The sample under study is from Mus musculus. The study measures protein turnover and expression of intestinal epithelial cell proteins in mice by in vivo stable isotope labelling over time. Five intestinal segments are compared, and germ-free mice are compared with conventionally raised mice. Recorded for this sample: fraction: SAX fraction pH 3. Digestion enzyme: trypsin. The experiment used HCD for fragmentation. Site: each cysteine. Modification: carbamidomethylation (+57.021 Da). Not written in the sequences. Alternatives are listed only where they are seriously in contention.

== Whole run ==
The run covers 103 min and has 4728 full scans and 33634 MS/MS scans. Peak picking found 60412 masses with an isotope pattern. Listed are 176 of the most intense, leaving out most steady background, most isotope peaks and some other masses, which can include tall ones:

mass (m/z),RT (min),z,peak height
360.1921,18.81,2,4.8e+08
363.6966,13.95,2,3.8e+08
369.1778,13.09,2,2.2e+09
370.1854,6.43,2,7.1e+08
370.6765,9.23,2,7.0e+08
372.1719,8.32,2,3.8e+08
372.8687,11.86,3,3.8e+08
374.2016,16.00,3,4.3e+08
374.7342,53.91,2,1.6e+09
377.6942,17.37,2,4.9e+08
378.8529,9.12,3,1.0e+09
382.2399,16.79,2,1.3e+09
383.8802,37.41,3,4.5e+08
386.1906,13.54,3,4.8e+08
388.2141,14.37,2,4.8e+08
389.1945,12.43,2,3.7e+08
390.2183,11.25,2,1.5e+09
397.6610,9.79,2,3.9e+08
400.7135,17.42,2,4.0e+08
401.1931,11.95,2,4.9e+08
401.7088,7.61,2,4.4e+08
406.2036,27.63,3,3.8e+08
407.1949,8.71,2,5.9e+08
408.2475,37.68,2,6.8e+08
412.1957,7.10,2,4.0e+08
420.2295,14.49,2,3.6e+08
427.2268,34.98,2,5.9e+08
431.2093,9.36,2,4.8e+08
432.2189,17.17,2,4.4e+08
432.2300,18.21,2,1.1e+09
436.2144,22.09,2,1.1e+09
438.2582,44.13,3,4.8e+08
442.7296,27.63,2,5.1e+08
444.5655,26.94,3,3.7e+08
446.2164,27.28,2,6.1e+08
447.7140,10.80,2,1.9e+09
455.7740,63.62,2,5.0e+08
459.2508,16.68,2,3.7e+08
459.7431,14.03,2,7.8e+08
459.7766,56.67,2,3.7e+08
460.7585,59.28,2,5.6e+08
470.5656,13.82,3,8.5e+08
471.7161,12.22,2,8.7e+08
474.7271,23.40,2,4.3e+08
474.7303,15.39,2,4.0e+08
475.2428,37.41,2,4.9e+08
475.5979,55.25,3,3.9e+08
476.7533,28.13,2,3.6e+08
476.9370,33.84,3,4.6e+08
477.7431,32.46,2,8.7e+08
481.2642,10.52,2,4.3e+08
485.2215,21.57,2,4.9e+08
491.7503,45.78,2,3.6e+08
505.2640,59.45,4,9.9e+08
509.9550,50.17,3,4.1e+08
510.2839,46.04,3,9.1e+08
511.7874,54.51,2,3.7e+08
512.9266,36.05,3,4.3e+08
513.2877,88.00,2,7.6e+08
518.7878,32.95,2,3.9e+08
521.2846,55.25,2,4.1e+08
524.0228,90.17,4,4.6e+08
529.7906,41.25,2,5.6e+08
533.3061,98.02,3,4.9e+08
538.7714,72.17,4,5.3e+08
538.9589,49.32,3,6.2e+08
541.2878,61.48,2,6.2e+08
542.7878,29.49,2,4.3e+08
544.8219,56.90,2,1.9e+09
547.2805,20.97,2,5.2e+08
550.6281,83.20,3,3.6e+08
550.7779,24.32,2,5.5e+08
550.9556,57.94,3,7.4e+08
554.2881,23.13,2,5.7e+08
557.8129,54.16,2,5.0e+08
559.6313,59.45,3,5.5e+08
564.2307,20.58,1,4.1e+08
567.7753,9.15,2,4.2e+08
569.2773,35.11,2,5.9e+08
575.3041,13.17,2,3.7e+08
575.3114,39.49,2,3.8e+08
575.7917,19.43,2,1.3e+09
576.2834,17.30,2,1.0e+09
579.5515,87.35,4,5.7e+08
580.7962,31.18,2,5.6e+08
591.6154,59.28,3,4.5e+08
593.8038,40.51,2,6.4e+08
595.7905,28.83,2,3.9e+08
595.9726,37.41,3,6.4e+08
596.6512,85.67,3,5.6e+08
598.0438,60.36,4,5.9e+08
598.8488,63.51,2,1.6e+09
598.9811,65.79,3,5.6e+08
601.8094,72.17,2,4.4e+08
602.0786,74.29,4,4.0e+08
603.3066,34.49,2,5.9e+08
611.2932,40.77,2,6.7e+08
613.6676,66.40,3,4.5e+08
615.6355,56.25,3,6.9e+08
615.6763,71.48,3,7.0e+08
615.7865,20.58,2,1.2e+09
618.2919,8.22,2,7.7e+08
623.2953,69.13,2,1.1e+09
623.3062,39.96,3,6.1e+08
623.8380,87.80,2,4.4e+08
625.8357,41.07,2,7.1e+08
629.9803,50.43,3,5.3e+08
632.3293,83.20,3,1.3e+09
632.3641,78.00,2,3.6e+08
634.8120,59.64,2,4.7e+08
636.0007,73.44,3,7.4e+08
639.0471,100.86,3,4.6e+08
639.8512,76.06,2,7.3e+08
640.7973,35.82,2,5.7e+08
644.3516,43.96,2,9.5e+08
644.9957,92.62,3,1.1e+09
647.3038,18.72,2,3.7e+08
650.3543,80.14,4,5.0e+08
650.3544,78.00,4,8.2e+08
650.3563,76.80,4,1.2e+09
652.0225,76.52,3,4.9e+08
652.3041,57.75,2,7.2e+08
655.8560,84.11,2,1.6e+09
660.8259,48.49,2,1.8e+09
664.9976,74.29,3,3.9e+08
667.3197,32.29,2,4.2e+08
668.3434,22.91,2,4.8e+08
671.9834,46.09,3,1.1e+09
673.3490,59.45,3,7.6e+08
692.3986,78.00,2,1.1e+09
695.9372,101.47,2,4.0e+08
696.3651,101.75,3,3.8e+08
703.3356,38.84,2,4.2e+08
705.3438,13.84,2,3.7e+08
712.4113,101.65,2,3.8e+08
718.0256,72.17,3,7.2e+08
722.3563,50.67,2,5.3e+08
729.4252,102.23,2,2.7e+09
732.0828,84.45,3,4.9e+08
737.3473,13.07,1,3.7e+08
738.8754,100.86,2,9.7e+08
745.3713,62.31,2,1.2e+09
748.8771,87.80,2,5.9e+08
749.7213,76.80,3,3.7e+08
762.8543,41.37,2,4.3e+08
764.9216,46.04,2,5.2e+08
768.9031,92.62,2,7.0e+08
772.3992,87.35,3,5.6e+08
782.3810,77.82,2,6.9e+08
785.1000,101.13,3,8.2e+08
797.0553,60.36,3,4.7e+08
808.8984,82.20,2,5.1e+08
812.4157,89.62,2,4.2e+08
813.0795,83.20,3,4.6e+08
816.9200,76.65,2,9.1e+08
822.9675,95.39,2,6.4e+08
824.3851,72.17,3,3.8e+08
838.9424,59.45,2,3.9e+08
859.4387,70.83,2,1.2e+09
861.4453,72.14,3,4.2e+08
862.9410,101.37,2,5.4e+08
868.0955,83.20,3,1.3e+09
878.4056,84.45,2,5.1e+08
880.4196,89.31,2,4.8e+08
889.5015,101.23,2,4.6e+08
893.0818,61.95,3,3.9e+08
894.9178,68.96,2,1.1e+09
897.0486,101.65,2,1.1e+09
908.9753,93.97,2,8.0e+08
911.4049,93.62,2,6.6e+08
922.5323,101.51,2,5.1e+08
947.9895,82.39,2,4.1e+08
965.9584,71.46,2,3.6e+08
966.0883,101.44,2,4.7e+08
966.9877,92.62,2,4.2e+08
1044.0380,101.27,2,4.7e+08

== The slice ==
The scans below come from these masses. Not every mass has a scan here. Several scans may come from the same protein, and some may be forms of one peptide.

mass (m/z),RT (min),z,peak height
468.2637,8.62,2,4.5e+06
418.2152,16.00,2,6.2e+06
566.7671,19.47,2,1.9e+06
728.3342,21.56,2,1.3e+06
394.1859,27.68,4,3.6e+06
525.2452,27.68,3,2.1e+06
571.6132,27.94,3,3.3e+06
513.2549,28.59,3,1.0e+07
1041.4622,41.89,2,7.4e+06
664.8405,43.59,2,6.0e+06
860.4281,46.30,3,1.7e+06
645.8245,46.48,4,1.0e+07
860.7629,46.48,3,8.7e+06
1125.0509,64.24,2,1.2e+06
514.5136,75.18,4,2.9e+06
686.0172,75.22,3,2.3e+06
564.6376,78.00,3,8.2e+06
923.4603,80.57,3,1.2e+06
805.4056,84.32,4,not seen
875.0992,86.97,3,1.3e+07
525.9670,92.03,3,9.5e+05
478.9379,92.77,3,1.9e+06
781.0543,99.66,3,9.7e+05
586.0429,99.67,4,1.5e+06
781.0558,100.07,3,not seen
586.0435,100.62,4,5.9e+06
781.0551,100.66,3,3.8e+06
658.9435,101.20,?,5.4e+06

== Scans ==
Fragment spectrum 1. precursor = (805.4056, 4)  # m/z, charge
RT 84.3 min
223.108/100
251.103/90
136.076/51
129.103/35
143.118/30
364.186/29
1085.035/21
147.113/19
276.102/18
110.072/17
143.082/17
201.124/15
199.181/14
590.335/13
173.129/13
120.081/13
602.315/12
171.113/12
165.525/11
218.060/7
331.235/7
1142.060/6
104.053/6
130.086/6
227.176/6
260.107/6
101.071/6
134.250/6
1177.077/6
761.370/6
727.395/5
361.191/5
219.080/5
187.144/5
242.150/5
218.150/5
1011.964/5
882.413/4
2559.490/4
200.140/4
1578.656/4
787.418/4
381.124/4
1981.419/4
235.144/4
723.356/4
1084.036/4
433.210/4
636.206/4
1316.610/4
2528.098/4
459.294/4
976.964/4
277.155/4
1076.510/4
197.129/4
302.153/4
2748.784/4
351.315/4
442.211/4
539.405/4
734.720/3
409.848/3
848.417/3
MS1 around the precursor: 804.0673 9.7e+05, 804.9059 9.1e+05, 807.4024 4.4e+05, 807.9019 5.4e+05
Candidates, best first: {"SYLLSMGIANPVTRETYGSGTQYHMQLAK via the M+2 peak": "80%", "SYLLSMGIAN(deam)PVTRETYGSGTQYHMQLAK via the M+1 peak": "10%"}
Annotation for the leading candidate:
101.07: imm Q
104.05: imm M
110.07: imm H
129.10: y1-H2O
130.09: y1-NH3
136.08: imm Y
143.12: int. GI-CO
147.11: y1
171.11: int. GI
197.13: int. PV
199.18: int. LL-CO
200.14: y2-H2O
201.12: y2-NH3
218.15: y2
219.08: int. SM
223.11: a2
227.18: int. LL
242.15: int. QL
251.10: b2
260.11: int. MQ
276.10: int. SMG
277.16: int. YL
302.15: int. MGI
331.24: y3
364.19: b3
459.29: y4
590.34: y5
727.40: y6
976.96: y17-H2O^2
1084.04: y19^2

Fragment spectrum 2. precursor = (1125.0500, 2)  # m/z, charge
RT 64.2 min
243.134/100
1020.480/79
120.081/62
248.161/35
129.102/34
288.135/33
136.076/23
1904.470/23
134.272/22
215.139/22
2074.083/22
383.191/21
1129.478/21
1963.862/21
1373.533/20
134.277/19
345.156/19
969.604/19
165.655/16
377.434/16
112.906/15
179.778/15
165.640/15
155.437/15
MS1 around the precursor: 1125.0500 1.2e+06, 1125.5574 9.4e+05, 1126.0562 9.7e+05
Candidates, best first: {"LEFSAFGVYSKPSGVSTEDTK": "60%"}
Annotation:
120.08: imm F
129.10: y1-H2O
136.08: imm Y
215.14: a2
243.13: b2
248.16: y2
1020.48: y10

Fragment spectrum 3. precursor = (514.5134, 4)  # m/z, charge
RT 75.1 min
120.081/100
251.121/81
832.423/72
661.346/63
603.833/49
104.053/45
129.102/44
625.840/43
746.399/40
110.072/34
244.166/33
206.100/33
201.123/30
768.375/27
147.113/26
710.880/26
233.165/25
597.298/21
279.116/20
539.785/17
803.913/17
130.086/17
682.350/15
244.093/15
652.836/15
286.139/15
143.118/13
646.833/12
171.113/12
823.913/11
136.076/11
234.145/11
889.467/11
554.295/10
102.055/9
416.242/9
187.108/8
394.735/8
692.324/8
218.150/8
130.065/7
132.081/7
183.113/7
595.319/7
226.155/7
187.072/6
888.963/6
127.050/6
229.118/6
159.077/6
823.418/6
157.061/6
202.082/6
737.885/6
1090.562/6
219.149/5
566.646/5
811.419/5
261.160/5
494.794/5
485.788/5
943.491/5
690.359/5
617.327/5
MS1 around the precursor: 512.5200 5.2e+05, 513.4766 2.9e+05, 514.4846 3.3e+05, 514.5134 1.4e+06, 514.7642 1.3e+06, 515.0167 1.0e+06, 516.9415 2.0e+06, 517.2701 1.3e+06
Candidates, best first: {"MFLGDAVDVFEARRTEAK": "99%"}
Annotation:
102.06: imm E
104.05: imm M
120.08: imm F
129.10: y1-H2O
130.09: y1-NH3
143.12: int. LG-CO
147.11: y1
159.08: int. DA-CO
171.11: int. LG
187.07: int. DA
201.12: y2-NH3
218.15: y2
233.17: int. FL-CO
244.09: int. GDA
251.12: a2
261.16: int. FL
279.12: b2
286.14: int. LGD
416.24: y7^2
554.30: y9^2
595.32: y10-NH3^2
603.83: y10^2
652.84: y11-NH3^2
661.35: y11^2
710.88: y12^2
737.89: y13-NH3^2
746.40: y13^2
803.91: y14^2
823.42: y15-H2O^2
823.91: y15-NH3^2
832.42: y15^2
888.96: y16^2
889.47: y16^2 M+1
943.49: y8-NH3
1090.56: y9-NH3

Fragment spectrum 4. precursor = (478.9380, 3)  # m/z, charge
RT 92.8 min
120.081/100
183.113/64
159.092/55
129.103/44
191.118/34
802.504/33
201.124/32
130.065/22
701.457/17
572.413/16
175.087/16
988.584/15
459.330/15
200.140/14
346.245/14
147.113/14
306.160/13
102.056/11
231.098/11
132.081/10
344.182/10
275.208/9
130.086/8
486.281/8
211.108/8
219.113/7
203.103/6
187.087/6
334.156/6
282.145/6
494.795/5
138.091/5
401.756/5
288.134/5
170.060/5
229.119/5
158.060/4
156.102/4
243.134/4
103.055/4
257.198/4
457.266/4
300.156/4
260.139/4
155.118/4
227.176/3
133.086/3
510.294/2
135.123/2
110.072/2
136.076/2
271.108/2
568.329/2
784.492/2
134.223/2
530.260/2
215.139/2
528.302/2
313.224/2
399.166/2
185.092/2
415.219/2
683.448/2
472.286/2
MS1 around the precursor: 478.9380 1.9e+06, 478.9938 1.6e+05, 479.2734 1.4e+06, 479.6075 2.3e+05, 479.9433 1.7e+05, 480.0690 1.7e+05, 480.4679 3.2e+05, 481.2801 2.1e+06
Candidates, best first: {"EVAFWTELLAKK": "99%"}
Annotation:
102.06: a1
120.08: imm F
129.10: y1-H2O
130.09: y1-NH3
147.11: y1
159.09: imm W
191.12: int. AF-CO
200.14: int. AK
201.12: a2
203.10: int. TE-CO
211.11: b2-H2O
215.14: int. EL-CO
219.11: int. AF
227.18: int. LL
229.12: b2
231.10: int. TE
243.13: int. EL
257.20: y2-H2O
260.14: int. WT-CO
275.21: y2
282.15: b3-H2O
288.13: int. WT
300.16: b3
306.16: int. FW-CO
313.22: int. LAK
334.16: int. FW
344.18: int. TEL
346.25: y3
401.76: y7^2
457.27: int. TELL
459.33: y4
486.28: y8-NH3^2
494.80: y8^2
530.26: int. WTEL
568.33: y9^2
572.41: y5
683.45: y6-H2O
701.46: y6
784.49: y7-H2O
802.50: y7
988.58: y8

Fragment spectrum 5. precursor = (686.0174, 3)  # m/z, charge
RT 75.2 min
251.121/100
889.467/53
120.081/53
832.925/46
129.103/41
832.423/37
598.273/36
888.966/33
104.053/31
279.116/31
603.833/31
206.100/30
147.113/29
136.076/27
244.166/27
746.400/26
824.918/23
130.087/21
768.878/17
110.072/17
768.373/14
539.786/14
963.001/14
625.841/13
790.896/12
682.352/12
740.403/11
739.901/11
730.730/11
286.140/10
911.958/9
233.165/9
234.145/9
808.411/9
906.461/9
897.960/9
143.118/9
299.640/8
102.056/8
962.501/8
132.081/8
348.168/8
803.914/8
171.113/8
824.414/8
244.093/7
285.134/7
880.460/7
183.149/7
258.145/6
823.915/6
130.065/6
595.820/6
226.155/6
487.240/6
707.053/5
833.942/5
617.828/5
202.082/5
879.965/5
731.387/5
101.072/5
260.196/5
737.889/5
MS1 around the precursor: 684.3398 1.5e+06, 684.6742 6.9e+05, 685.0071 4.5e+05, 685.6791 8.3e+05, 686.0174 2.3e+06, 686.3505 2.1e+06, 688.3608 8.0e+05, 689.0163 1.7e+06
Candidates, best first: {"MFLGDAVDVFEARRTEAK via the M+1 peak": "90%"}
Annotation:
102.06: imm E
104.05: imm M
120.08: imm F
129.10: y1-H2O
130.09: y1-NH3
143.12: int. LG-CO
147.11: y1
171.11: int. LG
244.09: int. GDA
251.12: a2
279.12: b2
286.14: int. LGD
603.83: y10^2
737.89: y13-NH3^2
746.40: y13^2
803.91: y14^2
823.92: y15-NH3^2
824.41: y15-NH3^2 M+1
832.42: y15^2
832.93: y15^2 M+1
879.97: y16-H2O^2
880.46: y16-NH3^2
888.97: y16^2
889.47: y16^2 M+1
962.50: y17^2
963.00: y17^2 M+1

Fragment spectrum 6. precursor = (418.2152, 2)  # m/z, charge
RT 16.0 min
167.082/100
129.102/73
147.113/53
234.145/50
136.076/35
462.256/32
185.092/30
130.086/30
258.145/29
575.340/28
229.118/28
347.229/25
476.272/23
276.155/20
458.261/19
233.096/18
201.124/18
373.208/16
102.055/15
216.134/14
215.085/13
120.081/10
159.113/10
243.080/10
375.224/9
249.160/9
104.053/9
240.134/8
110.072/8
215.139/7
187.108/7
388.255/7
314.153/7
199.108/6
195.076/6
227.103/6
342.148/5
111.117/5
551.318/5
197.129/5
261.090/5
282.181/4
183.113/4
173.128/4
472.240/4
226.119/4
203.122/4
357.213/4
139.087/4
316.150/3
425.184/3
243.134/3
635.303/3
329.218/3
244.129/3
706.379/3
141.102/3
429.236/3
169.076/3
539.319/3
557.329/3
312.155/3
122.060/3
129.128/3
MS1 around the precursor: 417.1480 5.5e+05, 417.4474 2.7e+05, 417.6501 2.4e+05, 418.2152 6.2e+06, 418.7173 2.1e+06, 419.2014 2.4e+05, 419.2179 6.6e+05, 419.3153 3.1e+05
Candidates, best first: {"EMVELSK": "90%", "EMLSVEK": "10%"}
Annotation for the leading candidate:
102.06: a1
104.05: imm M
129.10: y1-H2O
130.09: y1-NH3
147.11: y1
216.13: y2-H2O
233.10: a2
234.15: y2
243.08: b2-H2O
261.09: b2
329.22: y3-H2O
342.15: b3-H2O
347.23: y3
429.24: int. VELS
458.26: y4-H2O
476.27: y4
557.33: y5-H2O
575.34: y5
706.38: y6

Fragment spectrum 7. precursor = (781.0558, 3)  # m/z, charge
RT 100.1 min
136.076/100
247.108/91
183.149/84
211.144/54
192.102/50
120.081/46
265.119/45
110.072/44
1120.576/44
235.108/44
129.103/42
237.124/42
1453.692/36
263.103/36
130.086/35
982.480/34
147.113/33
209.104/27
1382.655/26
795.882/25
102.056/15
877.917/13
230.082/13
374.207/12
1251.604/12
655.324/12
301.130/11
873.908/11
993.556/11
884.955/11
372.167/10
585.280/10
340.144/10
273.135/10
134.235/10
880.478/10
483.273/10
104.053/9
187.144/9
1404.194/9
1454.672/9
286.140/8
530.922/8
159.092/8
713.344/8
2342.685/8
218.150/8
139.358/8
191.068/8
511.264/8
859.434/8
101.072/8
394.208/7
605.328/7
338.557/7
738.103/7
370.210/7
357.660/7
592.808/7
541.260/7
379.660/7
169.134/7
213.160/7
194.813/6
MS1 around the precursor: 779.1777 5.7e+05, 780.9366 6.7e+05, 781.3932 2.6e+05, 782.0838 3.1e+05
Candidates, best first: {"YTLPLYHAMMGGSEMARTLAK": "90%"}
Annotation:
102.06: imm E
104.05: imm M
110.07: imm H
129.10: y1-H2O
130.09: y1-NH3
136.08: imm Y
147.11: y1
183.15: int. LP-CO
209.10: int. HA
211.14: int. LP
218.15: y2
237.12: a2
247.11: b2-H2O
265.12: b2
273.14: int. YH-CO
301.13: int. YH
340.14: int. HAM
372.17: int. YHA
374.21: int. PLY
511.26: int. PLYH
655.32: y18^3
713.34: int. PLYHAM
795.88: y15^2
982.48: y18^2
1120.58: y11
1251.60: y12
1382.66: y13
1453.69: y14

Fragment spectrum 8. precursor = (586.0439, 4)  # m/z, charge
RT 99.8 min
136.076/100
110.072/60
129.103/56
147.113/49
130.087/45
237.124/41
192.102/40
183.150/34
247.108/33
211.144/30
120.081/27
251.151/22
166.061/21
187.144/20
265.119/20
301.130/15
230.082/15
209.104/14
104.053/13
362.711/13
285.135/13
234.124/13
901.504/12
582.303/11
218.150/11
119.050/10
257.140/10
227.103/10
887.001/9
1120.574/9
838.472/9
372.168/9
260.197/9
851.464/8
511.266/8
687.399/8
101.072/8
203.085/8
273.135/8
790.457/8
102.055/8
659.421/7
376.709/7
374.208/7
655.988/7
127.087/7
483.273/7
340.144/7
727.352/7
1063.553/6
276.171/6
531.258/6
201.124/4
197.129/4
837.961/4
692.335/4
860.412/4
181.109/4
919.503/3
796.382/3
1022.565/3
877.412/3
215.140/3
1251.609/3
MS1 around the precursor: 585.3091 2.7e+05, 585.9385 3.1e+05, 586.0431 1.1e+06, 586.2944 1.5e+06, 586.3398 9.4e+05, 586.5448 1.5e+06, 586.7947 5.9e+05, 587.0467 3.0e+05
Same neutral mass as scan 7, at another charge and at about the same time. Shared peaks include scan 7's b2, y1, y2, y11 and y12.
Candidates, best first: {"YTLPLYHAMMGGSEMARTLAK": "99%"}
Annotation:
102.06: imm E
104.05: imm M
110.07: imm H
129.10: y1-H2O
130.09: y1-NH3
136.08: imm Y
147.11: y1
181.11: int. HA-CO
183.15: int. LP-CO
187.14: int. TL-CO
197.13: int. TL-H2O
201.12: y2-NH3
203.09: int. AM
209.10: int. HA
211.14: int. LP
215.14: int. TL
218.15: y2
237.12: a2
247.11: b2-H2O
265.12: b2
273.14: int. YH-CO
301.13: int. YH
340.14: int. HAM
372.17: int. YHA
374.21: int. PLY
511.27: int. PLYH
582.30: int. PLYHA
659.42: y6
727.35: y14^2
790.46: y7
877.41: y16^2
919.50: y8
1063.55: y10
1120.57: y11
1251.61: y12

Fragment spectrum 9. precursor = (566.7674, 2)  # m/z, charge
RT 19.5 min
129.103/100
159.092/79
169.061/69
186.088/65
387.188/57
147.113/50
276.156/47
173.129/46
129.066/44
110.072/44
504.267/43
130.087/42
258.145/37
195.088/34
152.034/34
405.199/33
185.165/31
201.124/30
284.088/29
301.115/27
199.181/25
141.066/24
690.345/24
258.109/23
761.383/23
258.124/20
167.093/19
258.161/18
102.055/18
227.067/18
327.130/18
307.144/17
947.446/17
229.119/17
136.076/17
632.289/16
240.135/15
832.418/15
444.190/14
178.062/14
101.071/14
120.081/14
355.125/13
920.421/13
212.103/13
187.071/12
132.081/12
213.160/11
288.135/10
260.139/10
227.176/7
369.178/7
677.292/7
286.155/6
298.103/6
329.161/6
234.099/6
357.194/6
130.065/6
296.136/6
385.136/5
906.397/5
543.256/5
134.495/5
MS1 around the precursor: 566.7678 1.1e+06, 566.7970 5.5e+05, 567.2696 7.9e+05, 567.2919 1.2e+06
Candidates, best first: {"GQDAAWVEEK": "99%"}
Annotation:
101.07: imm Q
102.06: imm E
129.10: y1-H2O
130.09: y1-NH3
147.11: y1
159.09: imm W
169.06: b2-NH3
186.09: b2
187.07: int. DA
201.12: int. VE-CO
229.12: int. VE
258.11: int. DAA
258.12: int. AW
258.15: y2-H2O
258.16: int. WV-CO
276.16: y2
284.09: b3-NH3
286.16: int. WV
301.12: b3
329.16: int. AAW
355.13: b4-NH3
357.19: int. AWV
387.19: y3-H2O
405.20: y3
444.19: int. DAAW
504.27: y4
690.35: y5
761.38: y6
832.42: y7
947.45: y8

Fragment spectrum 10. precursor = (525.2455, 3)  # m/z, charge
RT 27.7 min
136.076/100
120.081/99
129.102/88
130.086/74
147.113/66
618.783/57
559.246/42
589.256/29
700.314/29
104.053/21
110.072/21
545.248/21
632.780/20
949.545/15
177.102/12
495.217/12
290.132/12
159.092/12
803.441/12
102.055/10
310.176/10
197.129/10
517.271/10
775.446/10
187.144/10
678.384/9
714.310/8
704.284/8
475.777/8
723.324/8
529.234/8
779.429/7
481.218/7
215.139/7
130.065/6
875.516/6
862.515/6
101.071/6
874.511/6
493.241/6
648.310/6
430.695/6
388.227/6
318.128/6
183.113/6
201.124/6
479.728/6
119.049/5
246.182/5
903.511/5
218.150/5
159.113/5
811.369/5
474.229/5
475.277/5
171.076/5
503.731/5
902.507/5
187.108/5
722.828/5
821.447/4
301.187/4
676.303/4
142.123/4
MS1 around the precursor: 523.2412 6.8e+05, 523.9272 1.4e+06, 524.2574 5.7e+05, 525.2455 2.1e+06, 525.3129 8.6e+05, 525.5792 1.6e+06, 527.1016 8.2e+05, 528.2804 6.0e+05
Candidates, best first: {"MWRDDREQFYK": "99%"}
Annotation:
101.07: imm Q
102.06: imm E
104.05: imm M
120.08: imm F
129.10: y1-H2O
130.09: y1-NH3
136.08: imm Y
147.11: y1
159.09: imm W
290.13: a2
310.18: y2
318.13: b2
430.70: b6^2
474.23: b3
493.24: y7^2
495.22: b7^2
529.23: int. DREQ
559.25: b8^2
589.26: b4
632.78: b9^2
704.28: b5
714.31: b10^2

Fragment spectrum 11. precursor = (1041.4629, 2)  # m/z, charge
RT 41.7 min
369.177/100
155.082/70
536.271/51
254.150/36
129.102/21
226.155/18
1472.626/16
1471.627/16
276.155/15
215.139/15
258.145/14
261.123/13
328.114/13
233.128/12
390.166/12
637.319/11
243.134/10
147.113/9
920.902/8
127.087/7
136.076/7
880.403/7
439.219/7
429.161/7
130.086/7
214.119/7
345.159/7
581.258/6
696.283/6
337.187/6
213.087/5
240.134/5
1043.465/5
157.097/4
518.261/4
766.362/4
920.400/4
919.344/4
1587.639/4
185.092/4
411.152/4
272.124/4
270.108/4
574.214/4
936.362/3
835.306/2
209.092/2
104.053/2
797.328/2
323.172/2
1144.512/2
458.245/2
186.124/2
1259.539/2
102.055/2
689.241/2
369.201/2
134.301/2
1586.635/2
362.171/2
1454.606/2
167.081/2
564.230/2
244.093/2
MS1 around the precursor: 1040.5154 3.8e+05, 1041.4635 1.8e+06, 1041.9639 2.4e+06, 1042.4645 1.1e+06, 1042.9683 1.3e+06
Candidates, best first: {"IEPGVDPDDTYNETPYEK": "99%"}
Annotation:
102.06: imm E
129.10: y1-H2O
130.09: y1-NH3
136.08: imm Y
147.11: y1
215.14: a2
243.13: b2
254.15: int. PGV
258.15: y2-H2O
272.12: int. GVD
276.16: y2
328.11: int. DPD
362.17: int. TPY
369.18: int. PGVD
390.17: int. PYE
429.16: int. PDDT
439.22: y3
518.26: y4-H2O
536.27: y4
581.26: int. PGVDPD
637.32: y5
766.36: y6
880.40: y7
920.40: y16^2
920.90: y16^2 M+1
1043.47: y8
1144.51: y9
1259.54: y10
1454.61: y12-NH3
1471.63: y12
1472.63: y12 M+1
1586.64: y13

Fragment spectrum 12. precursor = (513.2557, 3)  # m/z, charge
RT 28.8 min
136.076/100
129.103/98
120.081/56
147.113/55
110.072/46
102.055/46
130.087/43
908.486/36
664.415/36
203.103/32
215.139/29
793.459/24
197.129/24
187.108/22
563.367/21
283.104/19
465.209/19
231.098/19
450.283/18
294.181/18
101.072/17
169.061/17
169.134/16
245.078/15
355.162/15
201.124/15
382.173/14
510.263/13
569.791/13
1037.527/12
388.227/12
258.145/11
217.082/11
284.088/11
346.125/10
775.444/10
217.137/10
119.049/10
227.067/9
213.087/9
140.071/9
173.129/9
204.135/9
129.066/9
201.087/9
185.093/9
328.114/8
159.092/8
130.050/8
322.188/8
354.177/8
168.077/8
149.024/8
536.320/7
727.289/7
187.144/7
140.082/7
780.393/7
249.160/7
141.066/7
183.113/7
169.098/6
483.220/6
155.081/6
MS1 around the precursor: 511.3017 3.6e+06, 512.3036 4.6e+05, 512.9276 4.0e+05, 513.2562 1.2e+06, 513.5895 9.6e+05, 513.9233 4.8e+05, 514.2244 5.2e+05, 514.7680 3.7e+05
Candidates, best first: {"QGDVTEDETIRFK": "99%"}
Annotation:
101.07: a1
102.06: imm E
120.08: imm F
129.10: y1-H2O
130.09: y1-NH3
147.11: y1
168.08: b2-H2O
169.06: b2-NH3
283.10: b3-H2O
284.09: b3-NH3
294.18: y2
328.11: int. TED-H2O
346.13: int. TED
382.17: b4-H2O
388.23: y6-H2O^2
450.28: y3
483.22: b5-H2O
510.26: y8-H2O^2
563.37: y4
569.79: y9^2
664.42: y5
727.29: b7-H2O
775.44: y6-H2O
793.46: y6
908.49: y7
1037.53: y8

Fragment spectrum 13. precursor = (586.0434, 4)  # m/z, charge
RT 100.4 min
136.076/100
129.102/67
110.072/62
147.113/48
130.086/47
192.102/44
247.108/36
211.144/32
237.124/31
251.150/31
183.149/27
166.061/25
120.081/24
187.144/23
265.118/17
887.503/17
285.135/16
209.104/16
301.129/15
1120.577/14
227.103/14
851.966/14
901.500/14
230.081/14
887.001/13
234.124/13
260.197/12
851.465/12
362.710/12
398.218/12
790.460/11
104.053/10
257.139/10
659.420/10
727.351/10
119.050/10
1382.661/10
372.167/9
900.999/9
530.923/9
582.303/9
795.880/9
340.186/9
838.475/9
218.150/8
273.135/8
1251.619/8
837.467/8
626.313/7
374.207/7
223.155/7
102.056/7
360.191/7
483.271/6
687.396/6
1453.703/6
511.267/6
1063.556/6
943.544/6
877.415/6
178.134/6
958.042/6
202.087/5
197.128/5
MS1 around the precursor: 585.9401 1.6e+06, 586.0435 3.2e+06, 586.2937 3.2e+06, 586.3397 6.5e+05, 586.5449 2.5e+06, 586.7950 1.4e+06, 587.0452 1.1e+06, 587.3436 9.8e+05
Same neutral mass as scan 7, in a different charge state and at about the same time. The peaks in common include that scan's b2, y1, y2, y11, y12, y13, y14 and y15^2.
Candidates, best first: {"YTLPLYHAMMGGSEMARTLAK": "99%"}
Annotation:
102.06: imm E
104.05: imm M
110.07: imm H
129.10: y1-H2O
130.09: y1-NH3
136.08: imm Y
147.11: y1
183.15: int. LP-CO
209.10: int. HA
211.14: int. LP
218.15: y2
237.12: a2
247.11: b2-H2O
265.12: b2
273.14: int. YH-CO
301.13: int. YH
360.19: b3-H2O
372.17: int. YHA
374.21: int. PLY
511.27: int. PLYH
530.92: y15^3
582.30: int. PLYHA
626.31: y12^2
659.42: y6
727.35: y14^2
790.46: y7
795.88: y15^2
877.42: y16^2
901.50: y8-H2O
1063.56: y10
1120.58: y11
1251.62: y12
1382.66: y13
1453.70: y14

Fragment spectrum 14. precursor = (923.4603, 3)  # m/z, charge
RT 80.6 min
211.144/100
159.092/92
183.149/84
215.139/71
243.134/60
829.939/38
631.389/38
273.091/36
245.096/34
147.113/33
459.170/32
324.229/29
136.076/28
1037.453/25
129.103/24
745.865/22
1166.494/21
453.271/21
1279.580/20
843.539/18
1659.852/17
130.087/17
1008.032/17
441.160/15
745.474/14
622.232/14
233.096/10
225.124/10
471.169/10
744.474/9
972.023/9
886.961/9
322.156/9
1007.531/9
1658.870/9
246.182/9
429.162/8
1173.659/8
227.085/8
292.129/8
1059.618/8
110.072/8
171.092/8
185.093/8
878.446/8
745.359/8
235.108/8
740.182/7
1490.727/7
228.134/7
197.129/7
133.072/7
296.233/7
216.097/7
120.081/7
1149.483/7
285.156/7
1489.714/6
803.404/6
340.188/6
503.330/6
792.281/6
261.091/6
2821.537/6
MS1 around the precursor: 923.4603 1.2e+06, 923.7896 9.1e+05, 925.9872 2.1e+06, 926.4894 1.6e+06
Candidates, best first: {"KEM(ox)WYAGINPSDSVNSEVLGATRVK via the M+1 peak": "98%"}
Annotation:
129.10: y1-H2O
130.09: y1-NH3
136.08: imm Y
147.11: y1
159.09: imm W
246.18: y2
285.16: int. GIN
292.13: int. YAG
503.33: y4
631.39: y6
744.47: y7
745.47: y7 M+1
829.94: y16^2
843.54: y8
878.45: y17-NH3^2
886.96: y17^2
972.02: y19^2
1007.53: y20^2
1008.03: y20^2 M+1
1059.62: y10
1173.66: y11
1658.87: y16

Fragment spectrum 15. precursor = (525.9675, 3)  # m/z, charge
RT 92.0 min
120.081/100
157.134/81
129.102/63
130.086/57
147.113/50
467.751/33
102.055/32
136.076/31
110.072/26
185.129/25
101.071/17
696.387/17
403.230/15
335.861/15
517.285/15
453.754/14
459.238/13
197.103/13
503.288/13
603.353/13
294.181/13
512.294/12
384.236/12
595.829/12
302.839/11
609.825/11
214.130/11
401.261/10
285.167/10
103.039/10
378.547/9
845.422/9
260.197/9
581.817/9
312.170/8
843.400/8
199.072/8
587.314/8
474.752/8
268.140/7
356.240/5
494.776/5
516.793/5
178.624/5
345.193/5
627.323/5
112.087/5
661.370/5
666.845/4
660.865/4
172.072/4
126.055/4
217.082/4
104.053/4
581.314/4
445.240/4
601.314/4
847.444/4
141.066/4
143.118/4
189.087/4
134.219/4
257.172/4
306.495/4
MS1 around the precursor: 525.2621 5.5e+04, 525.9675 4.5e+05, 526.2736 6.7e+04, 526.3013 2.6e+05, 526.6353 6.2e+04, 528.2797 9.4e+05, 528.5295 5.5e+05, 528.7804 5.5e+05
Candidates, best first: {"ALADFIRQNLSSIK": "90%"}
Annotation:
101.07: imm Q
112.09: imm R-NH3
120.08: imm F
129.10: y1-H2O
130.09: y1-NH3
147.11: y1
157.13: a2
185.13: b2
260.20: y2
512.29: int. IRQN
603.35: y10^2
660.87: y11^2
661.37: y11^2 M+1
696.39: y12^2

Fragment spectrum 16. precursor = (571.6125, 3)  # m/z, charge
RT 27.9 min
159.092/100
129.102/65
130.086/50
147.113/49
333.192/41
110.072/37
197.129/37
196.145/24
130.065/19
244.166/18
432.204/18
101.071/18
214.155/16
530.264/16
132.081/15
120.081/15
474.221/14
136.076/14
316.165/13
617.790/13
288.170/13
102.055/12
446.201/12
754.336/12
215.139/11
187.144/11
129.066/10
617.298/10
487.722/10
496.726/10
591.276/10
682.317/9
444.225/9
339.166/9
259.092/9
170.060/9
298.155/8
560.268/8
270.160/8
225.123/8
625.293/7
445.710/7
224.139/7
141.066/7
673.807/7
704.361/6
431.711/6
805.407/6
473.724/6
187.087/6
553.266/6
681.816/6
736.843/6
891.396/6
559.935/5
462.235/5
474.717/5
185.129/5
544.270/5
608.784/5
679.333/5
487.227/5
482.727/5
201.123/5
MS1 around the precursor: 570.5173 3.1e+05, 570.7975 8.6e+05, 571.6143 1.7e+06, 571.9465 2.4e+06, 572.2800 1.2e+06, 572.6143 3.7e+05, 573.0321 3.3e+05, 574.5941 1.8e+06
Candidates, best first: {"QLDEREHTIEEWK": "99%"}
Annotation:
101.07: a1
102.06: imm E
110.07: imm H
129.10: y1-H2O
130.09: y1-NH3
147.11: y1
159.09: imm W
187.14: int. TI-CO
197.13: int. TI-H2O
214.16: a2
215.14: int. TI
224.14: b2-H2O
225.12: b2-NH3
259.09: int. EE
316.17: y2-NH3
333.19: y2
339.17: b3-H2O
444.23: y3-H2O
445.71: b7-H2O^2
446.20: b7-NH3^2
462.24: y3
496.73: b8-NH3^2
553.27: b9-NH3^2
591.28: y4
617.30: b10-H2O^2
617.79: b10-NH3^2
625.29: b5-NH3
681.82: b11-H2O^2
682.32: b11-H2O^2 M+1
704.36: y5
754.34: b6-NH3
805.41: y6
891.40: b7-NH3

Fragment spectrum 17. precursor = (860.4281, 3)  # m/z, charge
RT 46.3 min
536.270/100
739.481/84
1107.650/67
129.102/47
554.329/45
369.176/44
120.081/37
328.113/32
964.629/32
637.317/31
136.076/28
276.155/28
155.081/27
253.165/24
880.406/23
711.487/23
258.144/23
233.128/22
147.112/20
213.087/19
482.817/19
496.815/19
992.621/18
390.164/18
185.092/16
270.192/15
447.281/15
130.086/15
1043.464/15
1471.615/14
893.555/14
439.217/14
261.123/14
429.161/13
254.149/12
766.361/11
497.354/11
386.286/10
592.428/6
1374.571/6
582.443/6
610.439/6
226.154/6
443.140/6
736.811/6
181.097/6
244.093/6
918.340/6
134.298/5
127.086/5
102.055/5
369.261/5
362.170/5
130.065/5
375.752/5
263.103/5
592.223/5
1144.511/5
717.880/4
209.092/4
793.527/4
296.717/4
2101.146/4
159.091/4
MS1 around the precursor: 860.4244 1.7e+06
Candidates, best first: {"LRVKIEPGVDPDDTYNETPYEK via the M+1 peak": "99%"}
Annotation:
102.06: imm E
127.09: b2-NH3^2
129.10: y1-H2O
130.09: y1-NH3
136.08: imm Y
147.11: y1
155.08: int. PG
185.09: int. DP-CO
213.09: int. DP
233.13: int. PY-CO
244.09: int. NE
253.17: b2-NH3
254.15: int. PGV
258.14: y2-H2O
261.12: int. PY
270.19: b2
276.16: y2
296.72: b5-H2O^2
328.11: int. DPD
362.17: int. TPY
369.18: int. PGVD
369.26: b3
390.16: int. PYE
429.16: int. PDDT
439.22: y3
443.14: int. DPDD
447.28: b8^2
496.82: b9^2
497.35: b4
536.27: y4
554.33: b10^2
582.44: a5
592.22: int. PDDTY
592.43: b5-H2O
610.44: b5
637.32: y5
711.49: a6
717.88: b13^2
739.48: b6
766.36: y6
880.41: y7
893.56: b8
964.63: a9
992.62: b9
1043.46: y8
1107.65: b10
1144.51: y9
1374.57: y11
1471.62: y12

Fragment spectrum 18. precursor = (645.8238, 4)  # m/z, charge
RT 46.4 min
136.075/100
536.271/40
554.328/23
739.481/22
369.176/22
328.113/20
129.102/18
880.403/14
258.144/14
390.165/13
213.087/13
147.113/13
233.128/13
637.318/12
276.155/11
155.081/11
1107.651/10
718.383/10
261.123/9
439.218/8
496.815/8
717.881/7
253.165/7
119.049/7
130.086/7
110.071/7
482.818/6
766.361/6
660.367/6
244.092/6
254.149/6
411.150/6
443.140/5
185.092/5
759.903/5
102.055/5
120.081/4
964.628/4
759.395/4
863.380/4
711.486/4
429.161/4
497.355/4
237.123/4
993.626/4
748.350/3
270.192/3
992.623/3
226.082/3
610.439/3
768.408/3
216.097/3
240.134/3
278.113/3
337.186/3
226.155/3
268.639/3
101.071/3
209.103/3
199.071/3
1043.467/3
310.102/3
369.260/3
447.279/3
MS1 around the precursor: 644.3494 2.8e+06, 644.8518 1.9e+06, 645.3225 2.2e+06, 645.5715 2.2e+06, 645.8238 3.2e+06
Candidates, best first: {"LRVKIEPGVDPDDTYNETPYEK via the M+2 peak": "99%"}
Annotation:
102.06: imm E
129.10: y1-H2O
130.09: y1-NH3
136.08: imm Y
147.11: y1
155.08: int. PG
185.09: int. DP-CO
213.09: int. DP
216.10: int. NE-CO
226.08: int. NE-H2O
233.13: int. PY-CO
244.09: int. NE
253.17: b2-NH3
254.15: int. PGV
258.14: y2-H2O
261.12: int. PY
268.64: y4^2
270.19: b2
276.16: y2
278.11: int. YN
328.11: int. DPD
369.18: int. PGVD
369.26: b3
390.17: int. PYE
429.16: int. PDDT
439.22: y3
443.14: int. DPDD
447.28: b8^2
496.82: b9^2
497.36: b4
536.27: y4
554.33: b10^2
610.44: b5
637.32: y5
660.37: b12^2
711.49: a6
717.88: b13^2
718.38: b13^2 M+1
739.48: b6
748.35: y6-H2O
759.40: b14-H2O^2
759.90: b14-H2O^2 M+1
766.36: y6
768.41: b14^2
863.38: y7-NH3
880.40: y7
964.63: a9
992.62: b9
993.63: b9 M+1
1043.47: y8
1107.65: b10

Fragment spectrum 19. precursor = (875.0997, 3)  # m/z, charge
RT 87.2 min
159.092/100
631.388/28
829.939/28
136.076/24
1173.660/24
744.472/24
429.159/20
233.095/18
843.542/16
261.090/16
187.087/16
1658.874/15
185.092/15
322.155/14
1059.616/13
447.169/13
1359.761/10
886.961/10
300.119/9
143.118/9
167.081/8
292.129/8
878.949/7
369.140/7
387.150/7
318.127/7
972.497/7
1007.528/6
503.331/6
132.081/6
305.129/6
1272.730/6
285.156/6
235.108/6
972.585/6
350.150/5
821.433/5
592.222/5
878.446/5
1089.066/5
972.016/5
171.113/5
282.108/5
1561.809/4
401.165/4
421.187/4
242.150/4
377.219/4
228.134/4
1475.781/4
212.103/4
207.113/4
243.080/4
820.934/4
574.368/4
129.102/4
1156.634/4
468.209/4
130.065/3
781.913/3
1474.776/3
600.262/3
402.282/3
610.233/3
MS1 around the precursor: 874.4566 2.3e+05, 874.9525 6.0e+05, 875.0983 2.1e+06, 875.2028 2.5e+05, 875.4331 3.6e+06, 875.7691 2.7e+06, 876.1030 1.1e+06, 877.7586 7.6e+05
Candidates, best first: {"EMWYAGINPSDSVNSEVLGATRVK": "99%"}
Annotation:
129.10: y1-H2O
136.08: imm Y
143.12: int. GI-CO
159.09: imm W
167.08: int. PS-H2O
171.11: int. GI
185.09: int. PS
207.11: int. YA-CO
212.10: int. NP
228.13: int. IN
233.10: a2
235.11: int. YA
242.15: int. AGI
243.08: b2-H2O
261.09: b2
282.11: int. PSD-H2O
285.16: int. GIN
292.13: int. YAG
300.12: int. PSD
318.13: int. MW
322.16: int. WY-CO
350.15: int. WY
387.15: int. PSDS
402.28: y3
421.19: int. WYA
429.16: b3-H2O
447.17: b3
503.33: y4
574.37: y5
592.22: b4-H2O
600.26: int. PSDSVN
610.23: b4
631.39: y6
744.47: y7
820.93: y16-H2O^2
821.43: y16-NH3^2
829.94: y16^2
843.54: y8
878.45: y17-NH3^2
878.95: y17-NH3^2 M+1
886.96: y17^2
972.02: y19^2
972.59: y9
1007.53: y20^2
1059.62: y10
1089.07: y21^2
1156.63: y11-NH3
1173.66: y11
1272.73: y12
1359.76: y13
1474.78: y14
1475.78: y14 M+1
1561.81: y15
1658.87: y16

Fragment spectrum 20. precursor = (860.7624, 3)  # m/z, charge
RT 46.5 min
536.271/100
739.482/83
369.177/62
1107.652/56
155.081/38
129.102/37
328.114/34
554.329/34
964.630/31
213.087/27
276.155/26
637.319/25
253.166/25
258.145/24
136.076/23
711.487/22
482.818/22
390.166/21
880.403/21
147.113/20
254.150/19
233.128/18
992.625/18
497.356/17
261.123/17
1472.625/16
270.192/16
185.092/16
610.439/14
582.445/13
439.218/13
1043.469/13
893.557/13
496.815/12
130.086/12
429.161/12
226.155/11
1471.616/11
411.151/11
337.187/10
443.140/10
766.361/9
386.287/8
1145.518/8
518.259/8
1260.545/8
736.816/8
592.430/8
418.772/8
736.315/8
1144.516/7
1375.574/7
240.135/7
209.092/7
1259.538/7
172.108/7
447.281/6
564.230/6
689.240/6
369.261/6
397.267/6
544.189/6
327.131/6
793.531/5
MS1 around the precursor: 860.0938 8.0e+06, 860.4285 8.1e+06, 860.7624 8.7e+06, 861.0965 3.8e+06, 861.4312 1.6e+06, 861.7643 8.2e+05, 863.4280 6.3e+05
Candidates, best first: {"LRVKIEPGVDPDDTYNETPYEK via the M+2 peak": "99%"}
Annotation:
129.10: y1-H2O
130.09: y1-NH3
136.08: imm Y
147.11: y1
155.08: int. PG
185.09: int. DP-CO
213.09: int. DP
233.13: int. PY-CO
253.17: b2-NH3
254.15: int. PGV
258.15: y2-H2O
261.12: int. PY
270.19: b2
276.16: y2
328.11: int. DPD
369.18: int. PGVD
369.26: b3
390.17: int. PYE
418.77: b7^2
429.16: int. PDDT
439.22: y3
443.14: int. DPDD
447.28: b8^2
496.82: b9^2
497.36: b4
518.26: y4-H2O
536.27: y4
554.33: b10^2
582.45: a5
592.43: b5-H2O
610.44: b5
637.32: y5
711.49: a6
736.32: y12^2
736.82: y12^2 M+1
739.48: b6
766.36: y6
880.40: y7
893.56: b8
964.63: a9
992.63: b9
1043.47: y8
1107.65: b10
1144.52: y9
1145.52: y9 M+1
1259.54: y10
1260.55: y10 M+1
1471.62: y12
1472.63: y12 M+1

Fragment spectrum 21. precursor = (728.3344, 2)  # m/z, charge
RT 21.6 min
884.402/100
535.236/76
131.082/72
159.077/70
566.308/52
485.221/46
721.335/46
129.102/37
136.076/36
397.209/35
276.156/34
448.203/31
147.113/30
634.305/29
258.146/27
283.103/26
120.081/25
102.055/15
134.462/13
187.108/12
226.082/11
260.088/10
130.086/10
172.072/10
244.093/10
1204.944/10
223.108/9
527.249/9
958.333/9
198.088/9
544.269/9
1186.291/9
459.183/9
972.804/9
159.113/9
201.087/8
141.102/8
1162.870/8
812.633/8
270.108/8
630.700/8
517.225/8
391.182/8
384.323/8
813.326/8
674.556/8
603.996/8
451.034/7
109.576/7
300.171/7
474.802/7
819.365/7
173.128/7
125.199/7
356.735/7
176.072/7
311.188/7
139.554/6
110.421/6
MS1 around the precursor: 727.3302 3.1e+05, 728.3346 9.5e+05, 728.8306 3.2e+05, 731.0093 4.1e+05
Candidates, best first: {"SAENGIYSVSGDEK": "99%"}
Annotation:
102.06: imm E
129.10: y1-H2O
130.09: y1-NH3
131.08: a2
136.08: imm Y
147.11: y1
159.08: b2
159.11: int. SV-CO
172.07: int. NG
187.11: int. SV
201.09: int. AE
226.08: int. EN-H2O
244.09: int. EN
258.15: y2-H2O
260.09: int. SGD
270.11: b3-H2O
276.16: y2
391.18: y3
448.20: y4
459.18: b5
517.23: y5-H2O
535.24: y5
634.31: y6
721.34: y7
884.40: y8

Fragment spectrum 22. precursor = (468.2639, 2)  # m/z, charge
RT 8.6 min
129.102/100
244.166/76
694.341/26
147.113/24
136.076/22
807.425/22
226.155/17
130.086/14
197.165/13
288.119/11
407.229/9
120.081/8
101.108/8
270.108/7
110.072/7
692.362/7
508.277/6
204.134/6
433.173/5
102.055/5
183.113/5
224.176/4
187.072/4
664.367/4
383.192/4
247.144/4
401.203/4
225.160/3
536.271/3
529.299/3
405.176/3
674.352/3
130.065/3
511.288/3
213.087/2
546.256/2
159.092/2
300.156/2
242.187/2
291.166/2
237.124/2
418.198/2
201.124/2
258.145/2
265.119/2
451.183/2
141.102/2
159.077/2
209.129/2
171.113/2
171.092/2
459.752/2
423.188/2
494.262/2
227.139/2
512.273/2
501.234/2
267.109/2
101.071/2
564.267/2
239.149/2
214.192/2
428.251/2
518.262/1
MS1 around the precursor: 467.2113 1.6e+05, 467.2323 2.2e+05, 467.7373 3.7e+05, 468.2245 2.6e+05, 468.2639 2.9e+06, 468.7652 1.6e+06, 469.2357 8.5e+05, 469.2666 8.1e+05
Candidates, best first: {"KLGETYPK": "99%"}
Annotation:
101.11: a1
102.06: imm E
129.10: y1-H2O
130.09: y1-NH3
136.08: imm Y
147.11: y1
159.08: int. GE-CO
171.11: int. LG
187.07: int. GE
214.19: a2
224.18: b2-H2O
225.16: b2-NH3
226.16: y2-H2O
227.14: y2-NH3
237.12: int. TY-CO
242.19: b2
244.17: y2
265.12: int. TY
270.11: int. GET-H2O
288.12: int. GET
300.16: int. LGE
401.20: int. LGET
407.23: y3
428.25: b4
451.18: int. GETY
459.75: precursor-NH3^2
508.28: y4
511.29: b5-H2O
512.27: b5-NH3
529.30: b5
664.37: a6
674.35: b6-H2O
692.36: b6
694.34: y6
807.43: y7

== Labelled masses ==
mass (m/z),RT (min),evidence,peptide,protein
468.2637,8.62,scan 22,KLGETYPK,Rnpep
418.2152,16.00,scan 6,EMVELSK,Vps36
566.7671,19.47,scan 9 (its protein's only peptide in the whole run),GQDAAWVEEK,Jakmip1 (rests on one peptide)
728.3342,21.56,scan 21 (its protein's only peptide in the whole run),SAENGIYSVSGDEK,Slc6a8 (rests on one peptide)
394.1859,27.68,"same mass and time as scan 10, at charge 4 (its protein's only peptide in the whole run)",MWRDDREQFYK,Ube2g2 (rests on one peptide)
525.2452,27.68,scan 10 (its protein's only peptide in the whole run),MWRDDREQFYK,Ube2g2 (rests on one peptide)
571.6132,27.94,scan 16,QLDEREHTIEEWK,Mapk8 (or a close relative)
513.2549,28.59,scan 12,QGDVTEDETIRFK,Vps36
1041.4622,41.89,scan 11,IEPGVDPDDTYNETPYEK,Rnpep
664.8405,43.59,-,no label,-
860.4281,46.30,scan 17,LRVKIEPGVDPDDTYNETPYEK via the M+1 peak,Rnpep
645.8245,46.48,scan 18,LRVKIEPGVDPDDTYNETPYEK via the M+2 peak,Rnpep
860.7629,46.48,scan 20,LRVKIEPGVDPDDTYNETPYEK via the M+2 peak,Rnpep
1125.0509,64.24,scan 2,LEFSAFGVYSKPSGVSTEDTK (uncertain),"Misp, if the peptide is right"
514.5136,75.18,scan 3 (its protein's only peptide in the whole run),MFLGDAVDVFEARRTEAK,Nup58 (rests on one peptide)
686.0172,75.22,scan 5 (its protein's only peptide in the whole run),MFLGDAVDVFEARRTEAK via the M+1 peak,Nup58 (rests on one peptide)
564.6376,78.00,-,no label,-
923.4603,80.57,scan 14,KEM(ox)WYAGINPSDSVNSEVLGATRVK via the M+1 peak,Misp
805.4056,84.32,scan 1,SYLLSMGIANPVTRETYGSGTQYHMQLAK via the M+2 peak (uncertain),Vps36
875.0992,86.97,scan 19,EMWYAGINPSDSVNSEVLGATRVK,Misp
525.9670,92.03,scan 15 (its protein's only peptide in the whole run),ALADFIRQNLSSIK,Cpb1 (rests on one peptide)
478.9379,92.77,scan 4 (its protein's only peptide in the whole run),EVAFWTELLAKK,Ces1e (rests on one peptide)
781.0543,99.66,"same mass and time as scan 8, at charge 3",YTLPLYHAMMGGSEMARTLAK,Rnpep
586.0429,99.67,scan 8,YTLPLYHAMMGGSEMARTLAK,Rnpep
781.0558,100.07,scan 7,YTLPLYHAMMGGSEMARTLAK,Rnpep
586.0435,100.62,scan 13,YTLPLYHAMMGGSEMARTLAK,Rnpep
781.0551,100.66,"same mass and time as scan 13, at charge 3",YTLPLYHAMMGGSEMARTLAK,Rnpep
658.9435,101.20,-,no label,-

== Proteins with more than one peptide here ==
- Scans 1, 6 and 12: 3 peptides of Vacuolar protein-sorting-associated protein 36 (Vps36, Q91XD6). These scans cover residues 190-196 and 206-247 of its 386 residues.
- Scans 7, 8, 11, 13, 17, 18, 20 and 22: 4 peptides of Aminopeptidase B (Rnpep, Q8VCT3). These scans cover residues 395-416, 555-562 and 603-623 of its 650 residues.
- Scans 14 and 19: 2 peptides of Mitotic interactor and substrate of PLK1 (Misp, Q9D279). These scans cover residues 603-627 of its 648 residues. Scan 2 may belong here too.